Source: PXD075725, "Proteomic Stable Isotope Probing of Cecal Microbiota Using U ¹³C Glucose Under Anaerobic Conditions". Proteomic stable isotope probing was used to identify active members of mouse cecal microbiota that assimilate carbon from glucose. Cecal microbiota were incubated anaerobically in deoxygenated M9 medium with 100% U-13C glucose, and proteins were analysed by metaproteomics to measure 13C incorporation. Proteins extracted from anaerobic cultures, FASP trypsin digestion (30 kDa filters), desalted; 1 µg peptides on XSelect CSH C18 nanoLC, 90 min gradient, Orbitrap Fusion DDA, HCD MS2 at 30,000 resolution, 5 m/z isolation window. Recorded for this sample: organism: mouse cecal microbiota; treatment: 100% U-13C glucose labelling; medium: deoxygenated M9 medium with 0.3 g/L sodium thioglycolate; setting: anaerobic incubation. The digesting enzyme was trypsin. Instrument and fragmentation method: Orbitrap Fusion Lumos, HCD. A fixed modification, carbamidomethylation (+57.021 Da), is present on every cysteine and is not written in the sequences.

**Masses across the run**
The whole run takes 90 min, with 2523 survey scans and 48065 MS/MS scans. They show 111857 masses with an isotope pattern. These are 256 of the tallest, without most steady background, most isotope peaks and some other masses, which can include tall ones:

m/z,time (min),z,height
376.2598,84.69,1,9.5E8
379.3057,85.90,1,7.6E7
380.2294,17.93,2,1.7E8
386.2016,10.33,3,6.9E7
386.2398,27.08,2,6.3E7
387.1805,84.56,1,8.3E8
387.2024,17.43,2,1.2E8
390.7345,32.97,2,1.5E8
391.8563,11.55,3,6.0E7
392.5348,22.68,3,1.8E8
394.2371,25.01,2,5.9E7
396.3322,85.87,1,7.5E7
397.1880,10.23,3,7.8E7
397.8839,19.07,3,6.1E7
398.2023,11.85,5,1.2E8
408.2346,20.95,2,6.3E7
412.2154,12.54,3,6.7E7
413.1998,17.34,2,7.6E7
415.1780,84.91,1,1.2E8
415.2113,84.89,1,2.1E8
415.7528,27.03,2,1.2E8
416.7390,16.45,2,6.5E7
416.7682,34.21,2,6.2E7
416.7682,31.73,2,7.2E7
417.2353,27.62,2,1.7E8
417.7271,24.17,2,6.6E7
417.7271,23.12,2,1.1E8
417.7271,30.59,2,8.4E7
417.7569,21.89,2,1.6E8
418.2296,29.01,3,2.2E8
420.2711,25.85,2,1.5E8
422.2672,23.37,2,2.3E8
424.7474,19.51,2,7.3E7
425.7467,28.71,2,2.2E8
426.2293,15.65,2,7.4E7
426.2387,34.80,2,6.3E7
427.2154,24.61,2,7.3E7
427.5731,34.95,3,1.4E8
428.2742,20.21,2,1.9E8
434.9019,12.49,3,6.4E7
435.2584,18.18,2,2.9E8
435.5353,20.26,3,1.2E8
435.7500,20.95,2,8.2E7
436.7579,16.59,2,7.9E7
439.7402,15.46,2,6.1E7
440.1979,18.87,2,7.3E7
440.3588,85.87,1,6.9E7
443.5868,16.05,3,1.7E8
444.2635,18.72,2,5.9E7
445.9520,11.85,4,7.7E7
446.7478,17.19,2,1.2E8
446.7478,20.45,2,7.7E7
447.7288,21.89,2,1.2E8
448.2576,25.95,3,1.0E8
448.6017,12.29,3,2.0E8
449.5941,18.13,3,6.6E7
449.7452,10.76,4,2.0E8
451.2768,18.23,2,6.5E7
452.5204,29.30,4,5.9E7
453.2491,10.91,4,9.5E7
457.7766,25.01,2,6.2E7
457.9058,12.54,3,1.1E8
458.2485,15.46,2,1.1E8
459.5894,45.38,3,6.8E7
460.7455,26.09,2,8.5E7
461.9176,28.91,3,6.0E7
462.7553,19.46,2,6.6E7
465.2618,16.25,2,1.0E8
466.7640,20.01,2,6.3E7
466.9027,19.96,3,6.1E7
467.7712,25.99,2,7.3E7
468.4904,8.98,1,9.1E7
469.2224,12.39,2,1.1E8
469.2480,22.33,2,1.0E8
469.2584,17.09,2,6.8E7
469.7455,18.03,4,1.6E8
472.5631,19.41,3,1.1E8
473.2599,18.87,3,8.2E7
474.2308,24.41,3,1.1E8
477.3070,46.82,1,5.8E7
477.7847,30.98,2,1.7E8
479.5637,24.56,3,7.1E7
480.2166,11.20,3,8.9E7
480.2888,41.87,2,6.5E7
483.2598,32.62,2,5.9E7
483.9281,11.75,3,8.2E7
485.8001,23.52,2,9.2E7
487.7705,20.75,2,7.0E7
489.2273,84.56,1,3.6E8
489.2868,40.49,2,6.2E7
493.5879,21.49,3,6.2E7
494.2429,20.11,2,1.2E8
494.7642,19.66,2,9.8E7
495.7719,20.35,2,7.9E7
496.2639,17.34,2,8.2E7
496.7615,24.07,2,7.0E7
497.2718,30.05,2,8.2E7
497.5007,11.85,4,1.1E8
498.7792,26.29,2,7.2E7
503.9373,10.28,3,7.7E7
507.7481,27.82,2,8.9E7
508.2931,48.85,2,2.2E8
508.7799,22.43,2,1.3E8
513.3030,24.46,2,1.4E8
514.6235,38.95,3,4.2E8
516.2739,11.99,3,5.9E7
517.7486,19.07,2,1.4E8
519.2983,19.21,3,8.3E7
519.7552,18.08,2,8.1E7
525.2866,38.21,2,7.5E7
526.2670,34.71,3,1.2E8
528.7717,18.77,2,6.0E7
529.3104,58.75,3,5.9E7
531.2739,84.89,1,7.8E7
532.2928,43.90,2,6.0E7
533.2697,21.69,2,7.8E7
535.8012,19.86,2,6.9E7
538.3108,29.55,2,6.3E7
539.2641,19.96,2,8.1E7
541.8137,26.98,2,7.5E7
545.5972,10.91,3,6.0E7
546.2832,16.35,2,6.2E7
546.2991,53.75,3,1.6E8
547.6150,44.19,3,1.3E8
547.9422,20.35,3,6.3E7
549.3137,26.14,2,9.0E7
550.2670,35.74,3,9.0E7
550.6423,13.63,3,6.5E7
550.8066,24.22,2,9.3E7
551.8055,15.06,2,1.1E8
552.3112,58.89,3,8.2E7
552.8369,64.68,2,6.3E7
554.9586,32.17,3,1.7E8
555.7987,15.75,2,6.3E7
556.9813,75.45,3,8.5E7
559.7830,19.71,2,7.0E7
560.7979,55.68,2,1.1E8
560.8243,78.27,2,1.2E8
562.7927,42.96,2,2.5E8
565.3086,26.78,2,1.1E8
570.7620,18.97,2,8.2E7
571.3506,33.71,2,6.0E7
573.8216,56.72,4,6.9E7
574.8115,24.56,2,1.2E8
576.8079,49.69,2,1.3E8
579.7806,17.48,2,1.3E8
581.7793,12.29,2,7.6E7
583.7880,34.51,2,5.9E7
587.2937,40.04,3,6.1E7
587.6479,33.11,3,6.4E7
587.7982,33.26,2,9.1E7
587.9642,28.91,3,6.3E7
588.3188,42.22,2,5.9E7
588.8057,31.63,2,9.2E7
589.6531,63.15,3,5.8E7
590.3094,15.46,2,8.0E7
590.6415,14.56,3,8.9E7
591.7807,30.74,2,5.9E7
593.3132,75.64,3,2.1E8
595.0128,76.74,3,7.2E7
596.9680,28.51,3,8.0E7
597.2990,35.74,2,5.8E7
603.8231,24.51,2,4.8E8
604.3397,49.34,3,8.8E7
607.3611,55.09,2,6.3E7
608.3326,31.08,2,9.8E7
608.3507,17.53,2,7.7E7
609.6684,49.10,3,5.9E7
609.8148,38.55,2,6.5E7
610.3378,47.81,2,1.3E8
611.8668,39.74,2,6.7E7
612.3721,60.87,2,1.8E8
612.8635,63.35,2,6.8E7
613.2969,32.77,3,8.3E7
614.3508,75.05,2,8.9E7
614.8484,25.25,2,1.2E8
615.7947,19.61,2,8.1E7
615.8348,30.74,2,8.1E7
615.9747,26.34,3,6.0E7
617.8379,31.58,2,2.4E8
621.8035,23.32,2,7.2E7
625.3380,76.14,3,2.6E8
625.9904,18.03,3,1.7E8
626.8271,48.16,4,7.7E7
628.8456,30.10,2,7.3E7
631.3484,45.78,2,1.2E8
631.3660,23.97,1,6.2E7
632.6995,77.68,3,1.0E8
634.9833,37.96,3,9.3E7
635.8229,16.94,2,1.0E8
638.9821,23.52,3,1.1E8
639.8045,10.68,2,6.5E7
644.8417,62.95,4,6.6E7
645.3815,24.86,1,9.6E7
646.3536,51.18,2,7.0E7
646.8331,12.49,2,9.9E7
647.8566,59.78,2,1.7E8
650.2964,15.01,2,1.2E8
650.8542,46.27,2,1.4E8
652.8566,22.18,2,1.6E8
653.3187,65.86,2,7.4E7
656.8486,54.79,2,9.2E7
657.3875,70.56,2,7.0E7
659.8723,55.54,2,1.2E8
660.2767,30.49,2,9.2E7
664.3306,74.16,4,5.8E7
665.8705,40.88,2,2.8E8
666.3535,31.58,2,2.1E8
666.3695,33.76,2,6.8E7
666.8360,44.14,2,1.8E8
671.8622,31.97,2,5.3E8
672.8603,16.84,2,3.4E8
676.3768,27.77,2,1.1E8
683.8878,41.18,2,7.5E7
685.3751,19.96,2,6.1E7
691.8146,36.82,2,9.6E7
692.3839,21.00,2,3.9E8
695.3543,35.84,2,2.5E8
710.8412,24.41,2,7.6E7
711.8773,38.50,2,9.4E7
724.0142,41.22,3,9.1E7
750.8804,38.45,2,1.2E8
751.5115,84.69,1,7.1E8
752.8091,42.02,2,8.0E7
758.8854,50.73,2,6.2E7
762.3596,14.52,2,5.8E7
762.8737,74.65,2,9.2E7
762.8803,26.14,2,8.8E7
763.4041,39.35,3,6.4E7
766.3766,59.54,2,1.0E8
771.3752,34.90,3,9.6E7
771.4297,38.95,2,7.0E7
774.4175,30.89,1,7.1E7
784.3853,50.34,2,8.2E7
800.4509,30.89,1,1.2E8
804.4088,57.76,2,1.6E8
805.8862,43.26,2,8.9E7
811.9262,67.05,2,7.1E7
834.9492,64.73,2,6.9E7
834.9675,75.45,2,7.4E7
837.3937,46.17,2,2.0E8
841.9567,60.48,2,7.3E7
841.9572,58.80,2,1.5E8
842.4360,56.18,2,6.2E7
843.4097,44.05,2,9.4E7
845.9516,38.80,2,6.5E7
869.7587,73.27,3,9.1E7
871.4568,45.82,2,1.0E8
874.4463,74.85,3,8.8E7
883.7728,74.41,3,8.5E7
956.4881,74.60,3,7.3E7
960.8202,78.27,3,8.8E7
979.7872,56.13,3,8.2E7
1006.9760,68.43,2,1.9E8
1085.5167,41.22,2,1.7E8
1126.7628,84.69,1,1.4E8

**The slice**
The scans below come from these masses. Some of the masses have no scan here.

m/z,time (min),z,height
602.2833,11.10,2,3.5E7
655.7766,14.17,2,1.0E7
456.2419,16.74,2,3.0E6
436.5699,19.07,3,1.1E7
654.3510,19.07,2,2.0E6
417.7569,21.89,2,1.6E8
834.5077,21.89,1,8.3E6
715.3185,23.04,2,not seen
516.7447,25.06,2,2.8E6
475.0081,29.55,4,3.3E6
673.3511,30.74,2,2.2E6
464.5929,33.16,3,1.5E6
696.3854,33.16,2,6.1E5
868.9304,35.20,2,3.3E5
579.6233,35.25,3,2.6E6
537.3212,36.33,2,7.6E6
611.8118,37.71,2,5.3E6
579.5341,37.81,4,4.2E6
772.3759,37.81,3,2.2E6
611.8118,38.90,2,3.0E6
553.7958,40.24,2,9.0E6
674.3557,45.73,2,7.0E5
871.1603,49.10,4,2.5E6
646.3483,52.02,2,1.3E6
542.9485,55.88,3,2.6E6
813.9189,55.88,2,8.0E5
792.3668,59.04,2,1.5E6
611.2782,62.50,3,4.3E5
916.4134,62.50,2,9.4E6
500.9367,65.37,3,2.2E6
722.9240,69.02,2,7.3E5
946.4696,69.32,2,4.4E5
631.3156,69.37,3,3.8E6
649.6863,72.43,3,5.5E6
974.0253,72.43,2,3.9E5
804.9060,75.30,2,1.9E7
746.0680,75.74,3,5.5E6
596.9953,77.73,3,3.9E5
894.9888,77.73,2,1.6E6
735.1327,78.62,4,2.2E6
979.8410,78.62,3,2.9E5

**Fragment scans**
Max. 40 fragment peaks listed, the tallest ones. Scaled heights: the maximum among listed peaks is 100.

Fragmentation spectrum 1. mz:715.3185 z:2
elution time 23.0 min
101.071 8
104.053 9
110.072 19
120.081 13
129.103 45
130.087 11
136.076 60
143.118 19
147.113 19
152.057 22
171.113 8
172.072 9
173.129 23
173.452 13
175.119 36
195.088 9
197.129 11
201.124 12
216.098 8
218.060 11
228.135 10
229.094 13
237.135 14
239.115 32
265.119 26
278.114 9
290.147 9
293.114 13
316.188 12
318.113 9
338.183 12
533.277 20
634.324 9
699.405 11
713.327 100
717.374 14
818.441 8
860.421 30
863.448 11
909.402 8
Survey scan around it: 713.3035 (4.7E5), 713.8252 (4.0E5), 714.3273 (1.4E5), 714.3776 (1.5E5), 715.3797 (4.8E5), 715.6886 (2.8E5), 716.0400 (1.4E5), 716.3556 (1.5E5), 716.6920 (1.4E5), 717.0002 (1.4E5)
Annotation: 147.11 -> y1 +K; 533.28 -> y5; 634.32 -> y6 +T; 860.42 -> y8 +PE; 293.11 -> b2 +EY; 129.10 -> y1-18; 130.09 -> y1-17; 265.12 -> a2; 104.05 -> imm M; 136.08 -> imm Y
Proposed peptides:
#1 EYYNPETPGMTK | good, 90%

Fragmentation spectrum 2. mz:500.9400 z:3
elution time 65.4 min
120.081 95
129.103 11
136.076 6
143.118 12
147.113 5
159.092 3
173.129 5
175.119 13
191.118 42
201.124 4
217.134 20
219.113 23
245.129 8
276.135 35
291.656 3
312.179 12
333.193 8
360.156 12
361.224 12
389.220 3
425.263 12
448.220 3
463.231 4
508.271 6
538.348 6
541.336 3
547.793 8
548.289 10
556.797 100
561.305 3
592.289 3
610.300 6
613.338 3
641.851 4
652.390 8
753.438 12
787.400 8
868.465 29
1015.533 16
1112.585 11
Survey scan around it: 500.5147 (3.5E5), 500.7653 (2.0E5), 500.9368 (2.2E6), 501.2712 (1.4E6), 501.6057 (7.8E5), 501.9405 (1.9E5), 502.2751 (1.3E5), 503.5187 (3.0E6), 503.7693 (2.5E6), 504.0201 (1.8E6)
Annotation: 175.12 -> y1 +R; 312.18 -> y2 +H; 425.26 -> y3 +L; 538.35 -> y4 +L; 652.39 -> y5 +N; 753.44 -> y6 +T; 868.47 -> y7 +D; 1015.53 -> y8 +F; 508.27 -> y8(2+); 1112.59 -> y9 +P; 556.80 -> y9(2+); 613.34 -> y10(2+) +L; 641.85 -> y11(2+) +G; 219.11 -> b2 +FA; 276.14 -> b3 +G; 389.22 -> b4 +L; 547.79 -> y9-18(2+); 548.29 -> y9-17(2+); 191.12 -> a2; 361.22 -> a4; 217.13 -> int PF-28; 245.13 -> int PF; 360.16 -> int PFD; 120.08 -> imm F
Proposed peptides:
#1 FAGLPFDTNLLHR | good, 90%

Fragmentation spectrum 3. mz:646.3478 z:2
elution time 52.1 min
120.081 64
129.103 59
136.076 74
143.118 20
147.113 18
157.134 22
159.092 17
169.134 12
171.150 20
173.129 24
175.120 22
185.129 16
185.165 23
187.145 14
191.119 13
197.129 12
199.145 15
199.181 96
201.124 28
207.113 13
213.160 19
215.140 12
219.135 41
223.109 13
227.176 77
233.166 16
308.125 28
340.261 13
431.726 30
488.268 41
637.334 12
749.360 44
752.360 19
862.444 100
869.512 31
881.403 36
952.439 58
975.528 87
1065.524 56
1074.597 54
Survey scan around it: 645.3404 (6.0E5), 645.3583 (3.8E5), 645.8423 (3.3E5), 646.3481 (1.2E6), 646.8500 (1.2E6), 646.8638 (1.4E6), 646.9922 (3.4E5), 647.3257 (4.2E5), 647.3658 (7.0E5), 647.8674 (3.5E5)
Annotation: 175.12 -> y1 +R; 637.33 -> y5; 752.36 -> y6 +D; 881.40 -> y7 +E; 952.44 -> y8 +A; 1065.52 -> y9 +L; 227.18 -> b2 +IL; 340.26 -> b3 +L; 199.18 -> a2; 120.08 -> imm F
Proposed peptides:
#1 ILLAEDDFVTR | firm, 99%

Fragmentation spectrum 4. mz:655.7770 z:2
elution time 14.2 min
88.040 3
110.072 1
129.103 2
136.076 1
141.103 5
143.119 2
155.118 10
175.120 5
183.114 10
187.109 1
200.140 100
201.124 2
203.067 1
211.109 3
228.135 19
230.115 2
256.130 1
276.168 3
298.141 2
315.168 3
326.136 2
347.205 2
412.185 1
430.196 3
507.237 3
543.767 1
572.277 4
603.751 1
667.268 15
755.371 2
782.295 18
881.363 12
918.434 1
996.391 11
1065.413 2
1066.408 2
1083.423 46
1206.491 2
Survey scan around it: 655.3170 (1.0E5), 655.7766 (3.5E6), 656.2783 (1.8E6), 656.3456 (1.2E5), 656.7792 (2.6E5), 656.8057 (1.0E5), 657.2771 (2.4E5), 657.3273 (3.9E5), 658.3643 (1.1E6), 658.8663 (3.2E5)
Annotation: 175.12 -> y1 +R; 276.17 -> y2 +T; 347.21 -> y3 +A; 507.24 -> y4 +C; 667.27 -> y5 +C; 782.30 -> y6 +D; 881.36 -> y7 +V; 996.39 -> y8 +D; 1083.42 -> y9 +S; 228.14 -> b2 +NI; 315.17 -> b3 +S; 430.20 -> b4 +D; 1065.41 -> y9-18; 211.11 -> b2-17; 298.14 -> b3-17; 412.19 -> b4-18; 200.14 -> a2; 183.11 -> int IS-18; 201.12 -> int IS; 203.07 -> int SD; 88.04 -> imm D; 1066.41 -> y9-18 M+1
Proposed peptides:
#1 NISDVDCCATR | firm, 99%

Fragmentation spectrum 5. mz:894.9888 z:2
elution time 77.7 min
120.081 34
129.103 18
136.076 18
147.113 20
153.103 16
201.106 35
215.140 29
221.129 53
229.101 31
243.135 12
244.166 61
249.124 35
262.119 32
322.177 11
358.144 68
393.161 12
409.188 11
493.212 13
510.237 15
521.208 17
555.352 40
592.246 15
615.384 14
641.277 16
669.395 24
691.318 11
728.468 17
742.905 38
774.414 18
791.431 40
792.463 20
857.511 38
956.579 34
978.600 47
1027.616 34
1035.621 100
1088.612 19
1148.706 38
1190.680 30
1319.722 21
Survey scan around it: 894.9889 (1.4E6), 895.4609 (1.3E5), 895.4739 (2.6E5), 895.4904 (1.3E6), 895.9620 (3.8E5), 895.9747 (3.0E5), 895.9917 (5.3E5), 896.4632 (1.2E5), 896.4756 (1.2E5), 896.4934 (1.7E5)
Annotation: 147.11 -> y1 +K; 244.17 -> y2 +P; 555.35 -> y5 +PTL; 669.40 -> y6 +N; 978.60 -> y9 +PLV; 1035.62 -> y10 +G; 1148.71 -> y11 +L; 249.12 -> b2 +TF; 510.24 -> b4 +FN; 641.28 -> b5 +M; 129.10 -> y1-18; 493.21 -> b4-17; 221.13 -> a2; 215.14 -> int TL; 262.12 -> int FN; 393.16 -> int FNM; 409.19 -> int FFN; 120.08 -> imm F
Proposed peptides:
#1 TFFNMLGPLVNPTLPK | firm, 99%

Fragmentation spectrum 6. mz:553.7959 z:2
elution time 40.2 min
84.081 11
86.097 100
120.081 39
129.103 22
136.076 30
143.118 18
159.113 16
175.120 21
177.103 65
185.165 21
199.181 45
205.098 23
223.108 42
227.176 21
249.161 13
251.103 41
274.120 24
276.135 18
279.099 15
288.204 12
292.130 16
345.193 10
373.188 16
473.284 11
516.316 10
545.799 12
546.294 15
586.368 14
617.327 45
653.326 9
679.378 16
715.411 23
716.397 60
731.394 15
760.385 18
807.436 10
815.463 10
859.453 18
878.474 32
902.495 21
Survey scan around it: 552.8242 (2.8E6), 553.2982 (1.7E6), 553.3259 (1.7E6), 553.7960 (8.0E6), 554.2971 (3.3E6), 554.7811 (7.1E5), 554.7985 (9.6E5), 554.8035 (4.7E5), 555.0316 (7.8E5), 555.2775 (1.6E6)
Annotation: 175.12 -> y1 +R; 288.20 -> y2 +I; 546.29 -> y4 +EE; 617.33 -> y5 +A; 716.40 -> y6 +V; 815.46 -> y7 +V; 902.50 -> y8 +S; 205.10 -> b2 +GF; 292.13 -> b3 +S; 274.12 -> b3-18; 373.19 -> b4-18; 177.10 -> a2; 86.10 -> imm L/I; 120.08 -> imm F
Proposed peptides:
#1 GFSVVAEEIR | firm, 99%

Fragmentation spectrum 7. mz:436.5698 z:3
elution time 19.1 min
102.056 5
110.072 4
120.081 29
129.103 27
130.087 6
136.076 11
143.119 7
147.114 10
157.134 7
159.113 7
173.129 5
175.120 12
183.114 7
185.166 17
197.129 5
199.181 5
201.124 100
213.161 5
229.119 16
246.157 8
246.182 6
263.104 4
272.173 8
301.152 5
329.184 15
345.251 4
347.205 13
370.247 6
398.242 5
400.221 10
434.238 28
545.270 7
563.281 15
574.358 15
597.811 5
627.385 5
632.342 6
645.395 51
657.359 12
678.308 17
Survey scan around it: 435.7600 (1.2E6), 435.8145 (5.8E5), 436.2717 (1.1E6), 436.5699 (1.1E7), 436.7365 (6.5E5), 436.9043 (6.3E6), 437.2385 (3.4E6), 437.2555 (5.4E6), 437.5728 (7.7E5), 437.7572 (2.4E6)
Annotation: 175.12 -> y1 +R; 246.16 -> y2 +A; 347.21 -> y3 +T; 434.24 -> y4 +S; 563.28 -> y5 +E; 678.31 -> y6 +D; 597.81 -> y10(2+); 370.25 -> b3 +IKQ; 545.27 -> y5-18; 102.06 -> imm E; 120.08 -> imm F
Proposed peptides:
#1 IKQLFDESTAR | firm, 99%

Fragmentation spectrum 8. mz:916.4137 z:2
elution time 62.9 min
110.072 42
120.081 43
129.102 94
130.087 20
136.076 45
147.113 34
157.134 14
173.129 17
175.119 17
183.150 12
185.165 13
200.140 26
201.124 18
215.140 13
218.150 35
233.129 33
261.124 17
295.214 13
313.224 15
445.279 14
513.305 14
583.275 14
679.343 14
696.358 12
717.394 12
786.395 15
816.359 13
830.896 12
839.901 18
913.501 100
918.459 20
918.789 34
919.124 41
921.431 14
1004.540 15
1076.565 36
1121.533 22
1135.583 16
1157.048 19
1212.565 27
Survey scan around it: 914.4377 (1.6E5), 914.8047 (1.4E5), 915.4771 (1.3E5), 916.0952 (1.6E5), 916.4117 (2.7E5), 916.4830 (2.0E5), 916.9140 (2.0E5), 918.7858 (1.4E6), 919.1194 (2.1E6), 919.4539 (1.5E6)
Annotation: 147.11 -> y1 +K; 816.36 -> y14(2+); 201.12 -> b2 +SL; 129.10 -> y1-18; 130.09 -> y1-17; 173.13 -> a2; 136.08 -> imm Y
Proposed peptides:
#1 SLPYASDGDWEMVAYK | tentative, 60%

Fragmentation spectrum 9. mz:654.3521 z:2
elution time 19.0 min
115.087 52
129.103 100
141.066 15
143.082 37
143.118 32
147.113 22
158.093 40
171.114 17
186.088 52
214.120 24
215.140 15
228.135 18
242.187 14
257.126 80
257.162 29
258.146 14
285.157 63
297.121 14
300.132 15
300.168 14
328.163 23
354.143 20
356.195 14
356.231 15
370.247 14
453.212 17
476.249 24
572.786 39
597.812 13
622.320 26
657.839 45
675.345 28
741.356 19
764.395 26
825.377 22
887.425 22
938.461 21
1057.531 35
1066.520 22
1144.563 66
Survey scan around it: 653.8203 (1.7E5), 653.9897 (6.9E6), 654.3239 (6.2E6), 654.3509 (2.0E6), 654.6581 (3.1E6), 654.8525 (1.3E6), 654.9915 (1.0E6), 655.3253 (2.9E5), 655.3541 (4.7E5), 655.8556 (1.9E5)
Annotation: 825.38 -> y7; 938.46 -> y8 +L; 1066.52 -> y9 +Q; 597.81 -> y10(2+) +K; 242.19 -> b2 +IK; 370.25 -> b3 +Q; 158.09 -> y1-17
Proposed peptides:
#1 IKQLFDESTAR | good, 90%

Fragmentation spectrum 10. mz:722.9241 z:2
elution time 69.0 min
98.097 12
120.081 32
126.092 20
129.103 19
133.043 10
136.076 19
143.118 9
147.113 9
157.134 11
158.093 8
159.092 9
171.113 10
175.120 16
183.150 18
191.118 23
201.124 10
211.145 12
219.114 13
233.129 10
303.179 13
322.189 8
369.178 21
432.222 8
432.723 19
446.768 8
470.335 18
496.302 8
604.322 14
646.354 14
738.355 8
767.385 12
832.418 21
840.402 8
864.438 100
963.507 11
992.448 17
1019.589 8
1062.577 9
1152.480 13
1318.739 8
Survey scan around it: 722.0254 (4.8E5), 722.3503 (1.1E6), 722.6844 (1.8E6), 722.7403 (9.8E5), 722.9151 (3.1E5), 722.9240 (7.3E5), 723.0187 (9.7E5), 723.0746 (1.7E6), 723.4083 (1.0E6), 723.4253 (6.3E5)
Annotation: 147.11 -> y1 +K; 470.34 -> y4 +PII; 171.11 -> b2 +IG; 129.10 -> y1-18; 143.12 -> a2; 120.08 -> imm F
Proposed peptides:
#1 IGVTTENIFPIIK | good, 90%

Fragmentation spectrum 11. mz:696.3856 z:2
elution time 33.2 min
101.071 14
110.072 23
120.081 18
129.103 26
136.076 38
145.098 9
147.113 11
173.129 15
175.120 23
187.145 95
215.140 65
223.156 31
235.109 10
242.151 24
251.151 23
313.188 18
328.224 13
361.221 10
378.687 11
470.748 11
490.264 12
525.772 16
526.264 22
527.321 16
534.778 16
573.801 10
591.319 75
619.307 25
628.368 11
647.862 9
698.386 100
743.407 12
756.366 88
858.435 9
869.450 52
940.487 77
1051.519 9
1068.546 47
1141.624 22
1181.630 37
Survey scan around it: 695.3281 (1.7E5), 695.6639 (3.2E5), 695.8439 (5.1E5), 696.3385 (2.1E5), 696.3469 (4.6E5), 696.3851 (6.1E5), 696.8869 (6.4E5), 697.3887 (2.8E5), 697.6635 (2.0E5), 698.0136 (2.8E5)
Annotation: 175.12 -> y1 +R; 743.41 -> y7; 858.44 -> y8 +D; 1141.62 -> y11 +AVI; 251.15 -> b2 +HI; 223.16 -> a2; 110.07 -> imm H
Proposed peptides:
#1 HIAVIDGVVPESR | good, 90%

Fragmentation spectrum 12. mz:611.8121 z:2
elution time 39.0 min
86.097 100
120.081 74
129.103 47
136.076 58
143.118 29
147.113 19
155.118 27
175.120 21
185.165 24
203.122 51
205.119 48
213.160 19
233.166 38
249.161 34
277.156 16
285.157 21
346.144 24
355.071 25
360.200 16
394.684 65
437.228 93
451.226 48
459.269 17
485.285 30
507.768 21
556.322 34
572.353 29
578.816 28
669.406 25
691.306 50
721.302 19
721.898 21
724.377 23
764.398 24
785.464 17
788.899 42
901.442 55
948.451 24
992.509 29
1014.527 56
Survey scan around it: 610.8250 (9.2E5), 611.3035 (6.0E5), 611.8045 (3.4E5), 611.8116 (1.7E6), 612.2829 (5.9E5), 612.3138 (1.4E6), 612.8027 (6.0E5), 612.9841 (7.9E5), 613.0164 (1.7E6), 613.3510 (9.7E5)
Annotation: 147.11 -> y1 +K; 764.40 -> y7; 992.51 -> y9 +DI; 346.14 -> b3 +VMD; 129.10 -> y1-18; 203.12 -> a2; 86.10 -> imm L/I
Proposed peptides:
#1 VMDITATALCK | fair, 80%
#2 VMDLTATALCK | speculative, 10%
Mass alone cannot separate the I and L versions.

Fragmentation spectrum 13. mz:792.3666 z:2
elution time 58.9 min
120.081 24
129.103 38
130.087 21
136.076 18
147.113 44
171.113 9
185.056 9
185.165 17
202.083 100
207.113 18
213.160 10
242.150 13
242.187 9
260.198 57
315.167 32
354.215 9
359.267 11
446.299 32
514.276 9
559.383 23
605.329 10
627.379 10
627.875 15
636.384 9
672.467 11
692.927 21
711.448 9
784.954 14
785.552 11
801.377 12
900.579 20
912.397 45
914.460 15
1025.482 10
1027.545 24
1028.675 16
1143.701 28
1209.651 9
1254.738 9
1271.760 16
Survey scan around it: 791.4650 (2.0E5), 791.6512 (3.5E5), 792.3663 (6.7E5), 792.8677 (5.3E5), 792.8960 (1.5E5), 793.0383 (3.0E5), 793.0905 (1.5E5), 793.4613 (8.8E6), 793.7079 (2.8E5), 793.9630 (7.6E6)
Annotation: 147.11 -> y1 +K; 912.40 -> y7; 1025.48 -> y8 +L; 171.11 -> b2 +LG; 242.15 -> b3 +A; 129.10 -> y1-18; 130.09 -> y1-17; 136.08 -> imm Y
Proposed peptides:
#1 LGAGMELPMVDCYK | good, 90%

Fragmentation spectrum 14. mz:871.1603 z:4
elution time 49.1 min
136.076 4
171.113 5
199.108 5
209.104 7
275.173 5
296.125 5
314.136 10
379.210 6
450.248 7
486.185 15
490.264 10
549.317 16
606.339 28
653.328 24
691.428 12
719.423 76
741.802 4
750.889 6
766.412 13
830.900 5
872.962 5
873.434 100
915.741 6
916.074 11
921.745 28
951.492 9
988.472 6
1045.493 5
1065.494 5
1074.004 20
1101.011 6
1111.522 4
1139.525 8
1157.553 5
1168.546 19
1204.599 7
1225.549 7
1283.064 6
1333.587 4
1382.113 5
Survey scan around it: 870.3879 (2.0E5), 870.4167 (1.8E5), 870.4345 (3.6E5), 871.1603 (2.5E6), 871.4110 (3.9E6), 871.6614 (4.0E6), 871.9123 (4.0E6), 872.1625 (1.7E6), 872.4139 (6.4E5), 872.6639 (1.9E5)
Annotation: 275.17 -> y3 +GAK; 490.26 -> y5 +SQ; 653.33 -> y6 +Y; 766.41 -> y7 +I; 951.49 -> y9 +GQ; 1111.52 -> y10 +C; 1168.55 -> y11 +G; 830.90 -> y16(2+); 988.47 -> y19(2+) +SEV; 1045.49 -> y20(2+) +N; 1074.00 -> y21(2+) +G; 1139.53 -> y22(2+) +M; 1225.55 -> y24(2+) +GD; 1283.06 -> y25(2+) +D; 1333.59 -> y26(2+) +T; 1382.11 -> y27(2+) +P; 921.75 -> y27(3+); 209.10 -> b2 +AH; 379.21 -> b4 +GL; 450.25 -> b5 +A; 549.32 -> b6 +V; 606.34 -> b7 +G; 719.42 -> b8 +L; 1204.60 -> b13; 1065.49 -> b22(2+); 1101.01 -> b23(2+) +A; 1157.55 -> b24(2+) +I; 691.43 -> a8; 171.11 -> int GL; 199.11 -> int PT; 296.13 -> int PTD-18; 314.14 -> int PTD; 486.19 -> int PTDGD; 136.08 -> imm Y
Proposed peptides:
#1 AHGLAVGLPTDGDMGNSEVGHNAIGCGQIYSQGAK | firm, 99%

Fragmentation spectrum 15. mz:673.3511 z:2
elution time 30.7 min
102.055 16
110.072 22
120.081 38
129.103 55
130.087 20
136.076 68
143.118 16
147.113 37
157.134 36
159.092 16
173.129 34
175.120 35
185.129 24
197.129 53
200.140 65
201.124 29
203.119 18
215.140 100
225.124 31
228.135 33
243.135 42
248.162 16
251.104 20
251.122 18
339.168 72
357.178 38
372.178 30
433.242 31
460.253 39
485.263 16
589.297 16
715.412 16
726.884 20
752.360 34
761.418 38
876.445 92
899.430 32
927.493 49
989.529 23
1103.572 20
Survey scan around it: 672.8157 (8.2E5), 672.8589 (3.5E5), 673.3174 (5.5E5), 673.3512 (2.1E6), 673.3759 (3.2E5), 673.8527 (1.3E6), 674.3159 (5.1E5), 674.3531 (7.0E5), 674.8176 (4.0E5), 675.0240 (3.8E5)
Annotation: 147.11 -> y1 +K; 248.16 -> y2 +T; 433.24 -> y4 +NA; 761.42 -> y7 +TNI; 876.45 -> y8 +D; 989.53 -> y9 +I; 1103.57 -> y10 +N; 243.14 -> b2 +EL; 357.18 -> b3 +N; 129.10 -> y1-18; 130.09 -> y1-17; 225.12 -> b2-18; 339.17 -> b3-18; 102.06 -> a1; 215.14 -> a2; 200.14 -> int LN-28; 228.14 -> int LN
Proposed peptides:
#1 ELNIDTNINATK | firm, 99%
Probably mixed in: LATCFYEPSTR [z=2] - 175.12 -> y1; 185.13 -> b2; 460.25 -> y4; 589.30 -> y5; 752.36 -> y6; 899.43 -> y7

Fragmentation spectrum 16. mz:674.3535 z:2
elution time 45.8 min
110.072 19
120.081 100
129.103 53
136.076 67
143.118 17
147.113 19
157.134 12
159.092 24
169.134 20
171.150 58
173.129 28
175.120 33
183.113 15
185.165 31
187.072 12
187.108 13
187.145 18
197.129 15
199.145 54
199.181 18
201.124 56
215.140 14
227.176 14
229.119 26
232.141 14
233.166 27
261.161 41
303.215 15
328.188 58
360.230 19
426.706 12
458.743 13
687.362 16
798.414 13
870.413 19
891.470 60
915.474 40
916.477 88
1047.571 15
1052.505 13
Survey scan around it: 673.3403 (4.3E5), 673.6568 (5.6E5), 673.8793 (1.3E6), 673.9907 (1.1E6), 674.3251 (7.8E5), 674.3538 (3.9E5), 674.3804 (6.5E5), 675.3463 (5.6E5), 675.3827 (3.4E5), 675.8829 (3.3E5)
Annotation: no ion series assigned
Proposed peptides: no confident match

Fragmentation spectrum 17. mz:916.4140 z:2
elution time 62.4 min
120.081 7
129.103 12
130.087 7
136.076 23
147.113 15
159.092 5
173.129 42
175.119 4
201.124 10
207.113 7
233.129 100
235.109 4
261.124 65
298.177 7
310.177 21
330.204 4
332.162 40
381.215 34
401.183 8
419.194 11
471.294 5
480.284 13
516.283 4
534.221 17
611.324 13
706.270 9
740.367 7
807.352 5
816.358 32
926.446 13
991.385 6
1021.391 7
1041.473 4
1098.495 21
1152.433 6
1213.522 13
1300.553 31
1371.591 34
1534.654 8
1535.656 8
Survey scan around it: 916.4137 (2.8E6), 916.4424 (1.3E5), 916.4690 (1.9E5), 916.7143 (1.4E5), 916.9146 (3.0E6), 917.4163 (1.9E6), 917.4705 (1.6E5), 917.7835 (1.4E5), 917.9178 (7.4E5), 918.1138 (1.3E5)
Annotation: 147.11 -> y1 +K; 310.18 -> y2 +Y; 381.22 -> y3 +A; 480.28 -> y4 +V; 611.32 -> y5 +M; 740.37 -> y6 +E; 926.45 -> y7 +W; 1041.47 -> y8 +D; 1098.50 -> y9 +G; 1213.52 -> y10 +D; 1300.55 -> y11 +S; 1371.59 -> y12 +A; 1534.65 -> y13 +Y; 816.36 -> y14(2+) +P; 201.12 -> b2 +SL; 298.18 -> b3 +P; 129.10 -> y1-18; 130.09 -> y1-17; 807.35 -> y14-18(2+); 173.13 -> a2; 207.11 -> int YA-28; 233.13 -> int PY-28; 235.11 -> int YA; 261.12 -> int PY; 332.16 -> int PYA; 419.19 -> int PYAS; 534.22 -> int PYASD; 136.08 -> imm Y; 159.09 -> imm W; 1535.66 -> y13 M+1
Proposed peptides:
#1 SLPYASDGDWEMVAYK | firm, 99%

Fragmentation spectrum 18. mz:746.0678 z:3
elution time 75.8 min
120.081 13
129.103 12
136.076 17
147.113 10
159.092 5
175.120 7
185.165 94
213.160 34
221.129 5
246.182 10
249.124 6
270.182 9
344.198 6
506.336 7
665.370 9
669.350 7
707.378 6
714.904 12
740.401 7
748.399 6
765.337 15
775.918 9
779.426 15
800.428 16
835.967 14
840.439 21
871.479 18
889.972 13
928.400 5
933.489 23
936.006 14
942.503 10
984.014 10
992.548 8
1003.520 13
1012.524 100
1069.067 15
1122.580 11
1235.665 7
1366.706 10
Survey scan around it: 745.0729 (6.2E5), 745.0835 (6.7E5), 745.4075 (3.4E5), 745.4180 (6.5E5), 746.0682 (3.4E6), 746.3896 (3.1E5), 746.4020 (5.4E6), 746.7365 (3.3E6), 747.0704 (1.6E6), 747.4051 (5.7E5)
Annotation: 147.11 -> y1 +K; 246.18 -> y2 +V; 506.34 -> y4 +LF; 1122.58 -> y9; 1235.67 -> y10 +I; 1366.71 -> y11 +M; 740.40 -> y12(2+) +I; 775.92 -> y13(2+) +A; 840.44 -> y14(2+) +E; 889.97 -> y15(2+) +V; 933.49 -> y16(2+) +S; 984.01 -> y17(2+) +T; 1012.52 -> y18(2+) +G; 1069.07 -> y19(2+) +L; 213.16 -> b2 +VL; 270.18 -> b3 +G; 129.10 -> y1-18; 1003.52 -> y8-18; 185.17 -> a2; 120.08 -> imm F
Proposed peptides:
#1 VLGTSVEAIMITEDRDLFVK | firm, 99%

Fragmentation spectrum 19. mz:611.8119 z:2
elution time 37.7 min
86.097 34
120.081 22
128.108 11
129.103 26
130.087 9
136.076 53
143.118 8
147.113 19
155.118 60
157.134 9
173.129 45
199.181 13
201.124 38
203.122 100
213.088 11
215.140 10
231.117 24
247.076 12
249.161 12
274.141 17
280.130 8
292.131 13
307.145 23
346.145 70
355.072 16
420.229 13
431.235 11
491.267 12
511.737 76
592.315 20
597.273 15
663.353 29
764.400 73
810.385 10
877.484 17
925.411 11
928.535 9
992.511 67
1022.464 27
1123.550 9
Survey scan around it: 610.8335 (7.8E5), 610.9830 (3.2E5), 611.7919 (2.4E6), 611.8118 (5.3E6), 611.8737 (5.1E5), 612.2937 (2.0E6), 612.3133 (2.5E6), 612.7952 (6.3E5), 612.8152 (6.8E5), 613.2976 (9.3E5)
Annotation: 147.11 -> y1 +K; 307.15 -> y2 +C; 420.23 -> y3 +L; 491.27 -> y4 +A; 592.32 -> y5 +T; 663.35 -> y6 +A; 764.40 -> y7 +T; 877.48 -> y8 +I; 992.51 -> y9 +D; 1123.55 -> y10 +M; 231.12 -> b2 +VM; 346.15 -> b3 +D; 129.10 -> y1-18; 130.09 -> y1-17; 203.12 -> a2; 215.14 -> int IT; 247.08 -> int MD; 274.14 -> int TAT; 86.10 -> imm L/I
Proposed peptides:
#1 VMDITATALCK | good, 90%
#2 VMDLTATALCK | speculative, 10%
Mass alone cannot separate the I and L versions.

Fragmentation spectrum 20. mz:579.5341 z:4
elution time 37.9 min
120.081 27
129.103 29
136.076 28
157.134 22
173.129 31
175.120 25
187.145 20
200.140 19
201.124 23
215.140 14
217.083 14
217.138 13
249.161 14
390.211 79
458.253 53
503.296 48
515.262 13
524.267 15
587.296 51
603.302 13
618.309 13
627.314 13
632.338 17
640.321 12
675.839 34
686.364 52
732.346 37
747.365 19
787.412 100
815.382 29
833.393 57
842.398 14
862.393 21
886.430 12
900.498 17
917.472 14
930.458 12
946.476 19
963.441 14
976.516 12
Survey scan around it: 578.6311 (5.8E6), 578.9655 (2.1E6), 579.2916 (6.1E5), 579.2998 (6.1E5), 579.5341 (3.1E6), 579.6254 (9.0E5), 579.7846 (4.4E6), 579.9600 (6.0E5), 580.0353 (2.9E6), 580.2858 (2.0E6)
Annotation: 175.12 -> y1 +R; 390.21 -> y3 +SQ; 503.30 -> y4 +I; 632.34 -> y5 +E; 747.37 -> y6 +D; 862.39 -> y7 +D; 963.44 -> y8 +T; 627.31 -> b11(2+); 842.40 -> b15(2+); 618.31 -> b11-18(2+); 833.39 -> b15-18(2+); 120.08 -> imm F
Proposed peptides:
#1 KFDNFKGESLSVTDDEISQR | good, 90%
Probably mixed in: RFQNGETITVEPWR [z=3] - 458.25 -> y3; 587.30 -> y4; 603.30 -> b5; 686.36 -> y5; 732.35 -> b6; 787.41 -> y6; 900.50 -> y7; 946.48 -> b8

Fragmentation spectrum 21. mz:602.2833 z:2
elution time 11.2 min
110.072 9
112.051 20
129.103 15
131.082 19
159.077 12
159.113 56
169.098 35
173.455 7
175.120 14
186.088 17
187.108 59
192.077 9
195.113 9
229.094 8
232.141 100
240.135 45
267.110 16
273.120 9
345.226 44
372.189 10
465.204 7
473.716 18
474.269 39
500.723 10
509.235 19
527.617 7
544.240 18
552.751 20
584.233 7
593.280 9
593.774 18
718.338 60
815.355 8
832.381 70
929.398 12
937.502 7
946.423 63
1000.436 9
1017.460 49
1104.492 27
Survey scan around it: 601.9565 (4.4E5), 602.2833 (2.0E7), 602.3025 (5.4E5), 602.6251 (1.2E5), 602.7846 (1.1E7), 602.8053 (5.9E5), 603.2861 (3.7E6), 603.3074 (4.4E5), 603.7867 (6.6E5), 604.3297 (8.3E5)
Annotation: 175.12 -> y1 +R; 232.14 -> y2 +G; 345.23 -> y3 +I; 474.27 -> y4 +E; 718.34 -> y6 +DE; 832.38 -> y7 +N; 946.42 -> y8 +N; 473.72 -> y8(2+); 1017.46 -> y9 +A; 509.24 -> y9(2+); 1104.49 -> y10 +S; 552.75 -> y10(2+); 187.11 -> b2 +VS; 372.19 -> b4 +AN; 815.36 -> y7-17; 929.40 -> y8-17; 465.20 -> y8-17(2+); 1000.44 -> y9-17; 500.72 -> y9-17(2+); 544.24 -> y10-17(2+); 169.10 -> b2-18; 240.14 -> b3-18; 584.23 -> b6-17; 159.11 -> a2; 593.28 -> prec-18(2+); 593.77 -> prec-17(2+); 131.08 -> int SA-28; 159.08 -> int SA; 186.09 -> int AN; 229.09 -> int NN; 273.12 -> int SAN
Proposed peptides:
#1 VSANNDEEIGR | firm, 99%

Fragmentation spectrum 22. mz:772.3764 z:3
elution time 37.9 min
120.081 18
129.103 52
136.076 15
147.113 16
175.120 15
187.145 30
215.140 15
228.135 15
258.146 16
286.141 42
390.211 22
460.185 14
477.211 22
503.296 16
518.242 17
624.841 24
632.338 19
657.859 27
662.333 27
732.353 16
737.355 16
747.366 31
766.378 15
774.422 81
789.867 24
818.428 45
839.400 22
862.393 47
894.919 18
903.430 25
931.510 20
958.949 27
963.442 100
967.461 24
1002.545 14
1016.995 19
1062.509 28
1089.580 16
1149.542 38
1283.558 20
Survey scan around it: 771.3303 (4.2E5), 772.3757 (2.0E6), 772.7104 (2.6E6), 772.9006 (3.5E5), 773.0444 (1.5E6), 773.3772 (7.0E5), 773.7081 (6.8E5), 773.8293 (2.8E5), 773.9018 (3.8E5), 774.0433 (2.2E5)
The same neutral mass as scan 20, at another charge and at about the same time. Recurring here: that scan's y1, y3, y4, y5, y6, y7 and y8.
Annotation: 175.12 -> y1 +R; 390.21 -> y3 +SQ; 503.30 -> y4 +I; 632.34 -> y5 +E; 747.37 -> y6 +D; 862.39 -> y7 +D; 963.44 -> y8 +T; 1062.51 -> y9 +V; 1149.54 -> y10 +S; 766.38 -> prec-18(3+); 120.08 -> imm F
Proposed peptides:
#1 KFDNFKGESLSVTDDEISQR | good, 90%

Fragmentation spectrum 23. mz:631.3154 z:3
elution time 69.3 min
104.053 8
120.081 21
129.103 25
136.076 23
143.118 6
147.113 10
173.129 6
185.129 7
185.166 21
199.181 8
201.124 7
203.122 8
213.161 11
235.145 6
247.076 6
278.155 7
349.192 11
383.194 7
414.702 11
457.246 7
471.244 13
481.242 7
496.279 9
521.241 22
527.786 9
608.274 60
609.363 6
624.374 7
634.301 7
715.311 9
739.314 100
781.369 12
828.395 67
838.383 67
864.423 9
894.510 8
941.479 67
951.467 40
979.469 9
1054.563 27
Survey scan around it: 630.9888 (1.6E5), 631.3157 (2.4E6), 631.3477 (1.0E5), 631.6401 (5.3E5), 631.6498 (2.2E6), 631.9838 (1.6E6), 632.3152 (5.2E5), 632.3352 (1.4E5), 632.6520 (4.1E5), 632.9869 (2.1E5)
Annotation: 147.11 -> y1 +K; 278.16 -> y2 +M; 349.19 -> y3 +A; 521.24 -> y5 +GD; 608.27 -> y6 +S; 739.31 -> y7 +M; 838.38 -> y8 +V; 951.47 -> y9 +L; 247.08 -> b2 +MD; 715.31 -> b7; 828.40 -> b8 +L; 414.70 -> b8(2+); 941.48 -> b9 +I; 471.24 -> b9(2+); 1054.56 -> b10 +L; 527.79 -> b10(2+); 129.10 -> y1-18; 864.42 -> b17-18(2+); 185.17 -> int LV-28; 213.16 -> int LV; 383.19 -> int PGDL; 496.28 -> int PGDLI; 609.36 -> int PGDLIL; 104.05 -> imm M
Proposed peptides:
#1 MDAKPGDLILVMSGDAMK | firm, 99%

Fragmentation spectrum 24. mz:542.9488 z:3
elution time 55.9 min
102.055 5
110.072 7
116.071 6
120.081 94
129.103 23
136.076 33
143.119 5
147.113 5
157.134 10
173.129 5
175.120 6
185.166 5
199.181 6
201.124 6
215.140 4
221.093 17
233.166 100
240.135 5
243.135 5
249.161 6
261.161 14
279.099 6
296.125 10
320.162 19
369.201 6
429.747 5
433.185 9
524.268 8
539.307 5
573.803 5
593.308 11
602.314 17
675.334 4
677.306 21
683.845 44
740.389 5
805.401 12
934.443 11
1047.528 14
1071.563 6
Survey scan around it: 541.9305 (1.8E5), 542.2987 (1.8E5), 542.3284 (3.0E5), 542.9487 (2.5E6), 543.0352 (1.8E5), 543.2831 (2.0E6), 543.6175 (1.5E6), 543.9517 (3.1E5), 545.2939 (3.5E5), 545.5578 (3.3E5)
Annotation: 296.13 -> y2 +NY; 433.19 -> y3 +H; 677.31 -> y5 +PF; 805.40 -> y6 +K; 934.44 -> y7 +E; 1047.53 -> y8 +L; 524.27 -> y8(2+); 573.80 -> y9(2+) +V; 602.31 -> y10(2+) +G; 683.85 -> y11(2+) +Y; 740.39 -> y12(2+) +I; 261.16 -> b2 +FI; 279.10 -> y2-17; 593.31 -> y10-18(2+); 675.33 -> y11-17(2+); 233.17 -> a2; 215.14 -> int LE-28; 221.09 -> int YG; 243.14 -> int LE; 320.16 -> int YGV; 102.06 -> imm E; 110.07 -> imm H; 120.08 -> imm F; 136.08 -> imm Y
Proposed peptides:
#1 FIYGVLEKPFHNY | firm, 99%

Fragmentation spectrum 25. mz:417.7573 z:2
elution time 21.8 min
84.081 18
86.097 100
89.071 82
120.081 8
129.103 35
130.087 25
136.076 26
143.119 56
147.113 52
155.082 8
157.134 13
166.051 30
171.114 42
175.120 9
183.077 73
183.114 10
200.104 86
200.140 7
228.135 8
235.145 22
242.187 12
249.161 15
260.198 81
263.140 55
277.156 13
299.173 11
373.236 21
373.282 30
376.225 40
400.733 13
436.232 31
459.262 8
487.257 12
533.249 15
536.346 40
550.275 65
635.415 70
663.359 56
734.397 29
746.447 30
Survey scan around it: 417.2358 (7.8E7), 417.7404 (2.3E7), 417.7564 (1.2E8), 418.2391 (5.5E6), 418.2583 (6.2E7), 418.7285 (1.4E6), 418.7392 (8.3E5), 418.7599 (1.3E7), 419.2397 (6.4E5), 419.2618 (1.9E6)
Annotation: 147.11 -> y1 +K; 260.20 -> y2 +L; 373.28 -> y3 +I; 536.35 -> y4 +Y; 635.42 -> y5 +V; 200.10 -> b2 +AQ; 299.17 -> b3 +V; 129.10 -> y1-18; 130.09 -> y1-17; 242.19 -> y2-18; 746.45 -> y6-17; 183.08 -> b2-17; 200.14 -> int QV-28; 228.14 -> int QV; 235.15 -> int VY-28; 249.16 -> int YI-28; 263.14 -> int VY; 277.16 -> int YI; 376.23 -> int VYI; 84.08 -> imm K-17; 86.10 -> imm L/I; 136.08 -> imm Y
Proposed peptides:
#1 AQVYILK | good, 90%

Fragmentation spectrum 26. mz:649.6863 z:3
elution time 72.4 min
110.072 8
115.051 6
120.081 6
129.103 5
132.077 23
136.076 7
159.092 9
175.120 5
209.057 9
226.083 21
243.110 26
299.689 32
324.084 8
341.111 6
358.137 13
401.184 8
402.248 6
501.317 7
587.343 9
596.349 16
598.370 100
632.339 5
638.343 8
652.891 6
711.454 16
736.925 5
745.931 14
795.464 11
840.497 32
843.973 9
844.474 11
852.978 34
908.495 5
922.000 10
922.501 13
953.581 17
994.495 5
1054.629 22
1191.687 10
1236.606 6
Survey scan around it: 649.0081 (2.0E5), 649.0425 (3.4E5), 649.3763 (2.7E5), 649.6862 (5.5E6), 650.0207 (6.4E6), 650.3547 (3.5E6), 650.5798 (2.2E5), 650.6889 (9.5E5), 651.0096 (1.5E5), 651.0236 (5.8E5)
Annotation: 175.12 -> y1 +R; 402.25 -> y3 +NL; 501.32 -> y4 +V; 598.37 -> y5 +P; 299.69 -> y5(2+); 711.45 -> y6 +I; 840.50 -> y7 +E; 953.58 -> y8 +I; 1054.63 -> y9 +T; 1191.69 -> y10 +H; 596.35 -> y10(2+); 652.89 -> y11(2+) +L; 745.93 -> y12(2+) +W; 795.46 -> y13(2+) +V; 852.98 -> y14(2+) +D; 243.11 -> b2 +NQ; 358.14 -> b3 +D; 1236.61 -> b10; 587.34 -> y10-18(2+); 736.93 -> y12-18(2+); 843.97 -> y14-18(2+); 908.50 -> y15-17(2+); 226.08 -> b2-17; 341.11 -> b3-17; 401.18 -> int DVW; 110.07 -> imm H; 159.09 -> imm W; 844.47 -> y14-18(2+) M+1
Proposed peptides:
#1 NQDVWLHTIEIPVNLR | firm, 99%

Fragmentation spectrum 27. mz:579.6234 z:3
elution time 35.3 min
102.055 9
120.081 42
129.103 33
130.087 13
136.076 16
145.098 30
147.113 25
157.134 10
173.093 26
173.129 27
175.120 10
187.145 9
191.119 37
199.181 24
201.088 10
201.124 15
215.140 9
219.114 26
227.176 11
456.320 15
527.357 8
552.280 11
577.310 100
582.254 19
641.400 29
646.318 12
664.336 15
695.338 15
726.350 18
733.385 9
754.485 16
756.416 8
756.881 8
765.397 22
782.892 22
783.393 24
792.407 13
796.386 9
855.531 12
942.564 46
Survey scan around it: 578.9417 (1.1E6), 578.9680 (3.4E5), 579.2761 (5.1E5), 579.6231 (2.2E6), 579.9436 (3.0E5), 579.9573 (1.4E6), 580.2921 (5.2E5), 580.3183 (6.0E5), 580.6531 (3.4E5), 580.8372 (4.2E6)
Annotation: 147.11 -> y1 +K; 664.34 -> y6; 726.35 -> y13(2+); 782.89 -> y14(2+) +L; 173.09 -> b2 +TA; 129.10 -> y1-18; 130.09 -> y1-17; 201.12 -> y4-17(2+); 145.10 -> a2; 102.06 -> imm E; 783.39 -> y14(2+) M+1
Proposed peptides:
#1 TALCEKAEAVDMASLK | good, 90%

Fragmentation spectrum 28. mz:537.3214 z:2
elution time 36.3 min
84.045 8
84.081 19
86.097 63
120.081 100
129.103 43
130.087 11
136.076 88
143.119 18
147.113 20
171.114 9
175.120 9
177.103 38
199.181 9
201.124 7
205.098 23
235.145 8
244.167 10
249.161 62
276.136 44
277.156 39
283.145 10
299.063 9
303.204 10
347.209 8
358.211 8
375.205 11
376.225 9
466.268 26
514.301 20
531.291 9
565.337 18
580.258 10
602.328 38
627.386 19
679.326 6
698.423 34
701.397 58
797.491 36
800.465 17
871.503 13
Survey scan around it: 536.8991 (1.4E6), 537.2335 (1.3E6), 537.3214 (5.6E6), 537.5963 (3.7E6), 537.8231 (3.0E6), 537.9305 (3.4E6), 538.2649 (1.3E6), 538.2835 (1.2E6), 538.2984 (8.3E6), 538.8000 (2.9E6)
Annotation: 147.11 -> y1 +K; 244.17 -> y2 +P; 358.21 -> y3 +N; 514.30 -> y5 +GV; 627.39 -> y6 +L; 698.42 -> y7 +A; 797.49 -> y8 +V; 277.16 -> b2 +LY; 376.23 -> b3 +V; 129.10 -> y1-18; 130.09 -> y1-17; 249.16 -> a2; 143.12 -> int VA-28; 171.11 -> int VA; 84.08 -> imm K-17; 86.10 -> imm L/I; 136.08 -> imm Y
Proposed peptides:
#1 LYVALGVNPK | firm, 99%
Probably mixed in: GFAVVADQIR [z=2] - 175.12 -> y1; 205.10 -> b2; 276.14 -> b3; 375.21 -> b4; 531.29 -> y4; 602.33 -> y5; 701.40 -> y6; 800.47 -> y7; 871.50 -> y8

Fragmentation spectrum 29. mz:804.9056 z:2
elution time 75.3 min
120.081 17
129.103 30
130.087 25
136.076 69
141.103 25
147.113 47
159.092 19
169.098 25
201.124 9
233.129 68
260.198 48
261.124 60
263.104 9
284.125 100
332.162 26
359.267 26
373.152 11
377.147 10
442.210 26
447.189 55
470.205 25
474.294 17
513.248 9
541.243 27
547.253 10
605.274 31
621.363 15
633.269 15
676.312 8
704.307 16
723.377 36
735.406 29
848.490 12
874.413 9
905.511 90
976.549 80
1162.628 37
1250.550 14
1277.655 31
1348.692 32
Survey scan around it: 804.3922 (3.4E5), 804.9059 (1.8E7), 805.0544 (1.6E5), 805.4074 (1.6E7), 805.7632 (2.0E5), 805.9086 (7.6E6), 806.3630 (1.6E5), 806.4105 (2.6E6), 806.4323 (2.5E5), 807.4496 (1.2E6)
Annotation: 147.11 -> y1 +K; 260.20 -> y2 +L; 359.27 -> y3 +V; 474.29 -> y4 +D; 621.36 -> y5 +F; 735.41 -> y6 +N; 848.49 -> y7 +L; 905.51 -> y8 +G; 976.55 -> y9 +A; 1162.63 -> y10 +W; 1277.66 -> y11 +D; 1348.69 -> y12 +A; 723.38 -> y13(2+) +P; 261.12 -> b2 +YP; 332.16 -> b3 +A; 447.19 -> b4 +D; 633.27 -> b5 +W; 704.31 -> b6 +A; 874.41 -> b8 +GL; 1250.55 -> b11 +NFD; 129.10 -> y1-18; 130.09 -> y1-17; 233.13 -> a2; 605.27 -> a5; 676.31 -> a6; 141.10 -> int PA-28; 169.10 -> int PA; 263.10 -> int FD; 284.13 -> int PAD; 373.15 -> int ADW; 377.15 -> int NFD; 470.21 -> int PADW; 541.24 -> int PADWA; 120.08 -> imm F; 136.08 -> imm Y; 159.09 -> imm W
Proposed peptides:
#1 YPADWAGLNFDVLK | firm, 99%

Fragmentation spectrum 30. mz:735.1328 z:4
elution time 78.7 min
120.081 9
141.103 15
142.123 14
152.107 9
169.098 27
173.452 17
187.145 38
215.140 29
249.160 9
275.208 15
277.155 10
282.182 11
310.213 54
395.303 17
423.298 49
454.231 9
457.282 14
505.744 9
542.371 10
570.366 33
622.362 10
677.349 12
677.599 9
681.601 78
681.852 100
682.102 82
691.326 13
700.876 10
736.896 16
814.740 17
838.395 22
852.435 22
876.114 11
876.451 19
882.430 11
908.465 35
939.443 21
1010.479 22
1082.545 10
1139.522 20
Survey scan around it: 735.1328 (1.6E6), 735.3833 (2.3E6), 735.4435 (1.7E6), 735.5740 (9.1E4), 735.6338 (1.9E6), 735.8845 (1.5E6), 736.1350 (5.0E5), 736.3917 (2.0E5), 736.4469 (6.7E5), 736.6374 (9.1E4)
Annotation: 275.21 -> y2 +KK; 691.33 -> y6; 838.40 -> y7 +F; 939.44 -> y8 +T; 1010.48 -> y9 +A; 505.74 -> y9(2+); 1139.52 -> y10 +E; 814.74 -> y23(3+); 852.44 -> y24(3+) +I; 876.11 -> y25(3+) +A; 908.47 -> y26(3+) +P; 681.60 -> y26(4+); 215.14 -> b2 +LT; 187.15 -> a2; 282.18 -> int PAI; 454.23 -> int PAIGD; 120.08 -> imm F; 681.85 -> y26(4+) M+1; 682.10 -> y26(4+) M+2; 876.45 -> y25(3+) M+1
Proposed peptides:
#1 LTPAIGDTAYGKELIAALEATFDDADKK | good, 90%

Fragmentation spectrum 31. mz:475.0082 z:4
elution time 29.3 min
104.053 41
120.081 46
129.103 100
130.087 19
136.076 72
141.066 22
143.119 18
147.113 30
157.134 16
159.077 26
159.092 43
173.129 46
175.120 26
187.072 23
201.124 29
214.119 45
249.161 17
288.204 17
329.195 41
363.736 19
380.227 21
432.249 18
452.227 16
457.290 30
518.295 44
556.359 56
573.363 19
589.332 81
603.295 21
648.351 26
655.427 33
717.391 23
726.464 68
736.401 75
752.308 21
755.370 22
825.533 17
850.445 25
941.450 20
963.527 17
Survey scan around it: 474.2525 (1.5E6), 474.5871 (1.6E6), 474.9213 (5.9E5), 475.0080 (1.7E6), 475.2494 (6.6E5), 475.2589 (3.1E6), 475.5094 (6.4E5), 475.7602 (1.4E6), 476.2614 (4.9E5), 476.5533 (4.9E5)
Annotation: 175.12 -> y1 +R; 329.20 -> y3 +PG; 457.29 -> y4 +K; 556.36 -> y5 +V; 655.43 -> y6 +V; 726.46 -> y7 +A; 363.74 -> y7(2+); 825.53 -> y8 +V; 432.25 -> y12(3+); 589.33 -> y18(3+); 603.30 -> b7; 104.05 -> imm M; 159.09 -> imm W
Proposed peptides:
#1 MGSGK(me)GAPEGWVAVVKPGR | fair, 70%
#2 MGSGKGAPE(me)GWVAVVKPGR | speculative, 10%
Positional isomers that this scan does not fully resolve.

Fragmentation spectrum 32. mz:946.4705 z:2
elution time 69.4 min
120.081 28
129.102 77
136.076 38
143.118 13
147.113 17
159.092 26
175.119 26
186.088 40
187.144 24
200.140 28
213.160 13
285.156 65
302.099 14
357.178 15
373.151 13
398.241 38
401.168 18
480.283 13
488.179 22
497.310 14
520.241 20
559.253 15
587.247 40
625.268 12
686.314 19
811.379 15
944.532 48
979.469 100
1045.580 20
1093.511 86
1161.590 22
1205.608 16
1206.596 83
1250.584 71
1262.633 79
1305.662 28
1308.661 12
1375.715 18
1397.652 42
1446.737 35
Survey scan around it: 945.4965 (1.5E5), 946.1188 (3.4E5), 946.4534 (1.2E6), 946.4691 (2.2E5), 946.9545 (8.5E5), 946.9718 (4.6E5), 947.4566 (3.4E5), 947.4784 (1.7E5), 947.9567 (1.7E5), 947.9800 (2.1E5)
Annotation: 147.11 -> y1 +K; 1446.74 -> y14; 129.10 -> y1-18; 811.38 -> b8-17
Proposed peptides:
#1 MDAKPGDLILVMSGDAMK | tentative, 60%
Probably mixed in: VDGEWVINPTFAQMER [z=2] - 175.12 -> y1; 401.17 -> b4; 587.25 -> b5; 686.31 -> b6; 979.47 -> y8; 1093.51 -> y9; 1206.60 -> y10; 1305.66 -> y11

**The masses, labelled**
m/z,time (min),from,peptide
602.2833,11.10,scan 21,VSANNDEEIGR
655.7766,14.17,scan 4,NISDVDCCATR
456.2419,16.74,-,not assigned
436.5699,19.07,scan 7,IKQLFDESTAR
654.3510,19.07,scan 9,IKQLFDESTAR
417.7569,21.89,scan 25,AQVYILK
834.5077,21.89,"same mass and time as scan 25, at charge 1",AQVYILK
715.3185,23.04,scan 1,EYYNPETPGMTK
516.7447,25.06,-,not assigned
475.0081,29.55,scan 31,MGSGK(me)GAPEGWVAVVKPGR (uncertain)
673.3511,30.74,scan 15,ELNIDTNINATK
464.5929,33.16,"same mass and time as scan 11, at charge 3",HIAVIDGVVPESR
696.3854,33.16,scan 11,HIAVIDGVVPESR
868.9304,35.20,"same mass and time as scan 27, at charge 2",TALCEKAEAVDMASLK
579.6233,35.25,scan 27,TALCEKAEAVDMASLK
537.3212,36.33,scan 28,LYVALGVNPK
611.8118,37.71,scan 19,VMDITATALCK
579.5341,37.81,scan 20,KFDNFKGESLSVTDDEISQR
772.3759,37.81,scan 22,KFDNFKGESLSVTDDEISQR
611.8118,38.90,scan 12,VMDITATALCK (I or L uncertain)
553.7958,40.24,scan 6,GFSVVAEEIR
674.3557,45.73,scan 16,not assigned
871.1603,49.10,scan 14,AHGLAVGLPTDGDMGNSEVGHNAIGCGQIYSQGAK
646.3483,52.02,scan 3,ILLAEDDFVTR
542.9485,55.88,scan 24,FIYGVLEKPFHNY
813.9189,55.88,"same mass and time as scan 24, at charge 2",FIYGVLEKPFHNY
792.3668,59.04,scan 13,LGAGMELPMVDCYK
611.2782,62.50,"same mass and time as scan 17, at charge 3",SLPYASDGDWEMVAYK
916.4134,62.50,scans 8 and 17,SLPYASDGDWEMVAYK
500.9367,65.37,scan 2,FAGLPFDTNLLHR
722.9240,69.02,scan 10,IGVTTENIFPIIK
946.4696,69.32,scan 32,MDAKPGDLILVMSGDAMK (uncertain)
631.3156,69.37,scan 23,MDAKPGDLILVMSGDAMK
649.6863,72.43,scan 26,NQDVWLHTIEIPVNLR
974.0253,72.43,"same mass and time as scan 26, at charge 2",NQDVWLHTIEIPVNLR
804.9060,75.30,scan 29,YPADWAGLNFDVLK
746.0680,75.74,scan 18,VLGTSVEAIMITEDRDLFVK
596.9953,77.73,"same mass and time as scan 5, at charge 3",TFFNMLGPLVNPTLPK
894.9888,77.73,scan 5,TFFNMLGPLVNPTLPK
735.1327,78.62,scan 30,LTPAIGDTAYGKELIAALEATFDDADKK
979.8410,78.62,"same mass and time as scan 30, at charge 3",LTPAIGDTAYGKELIAALEATFDDADKK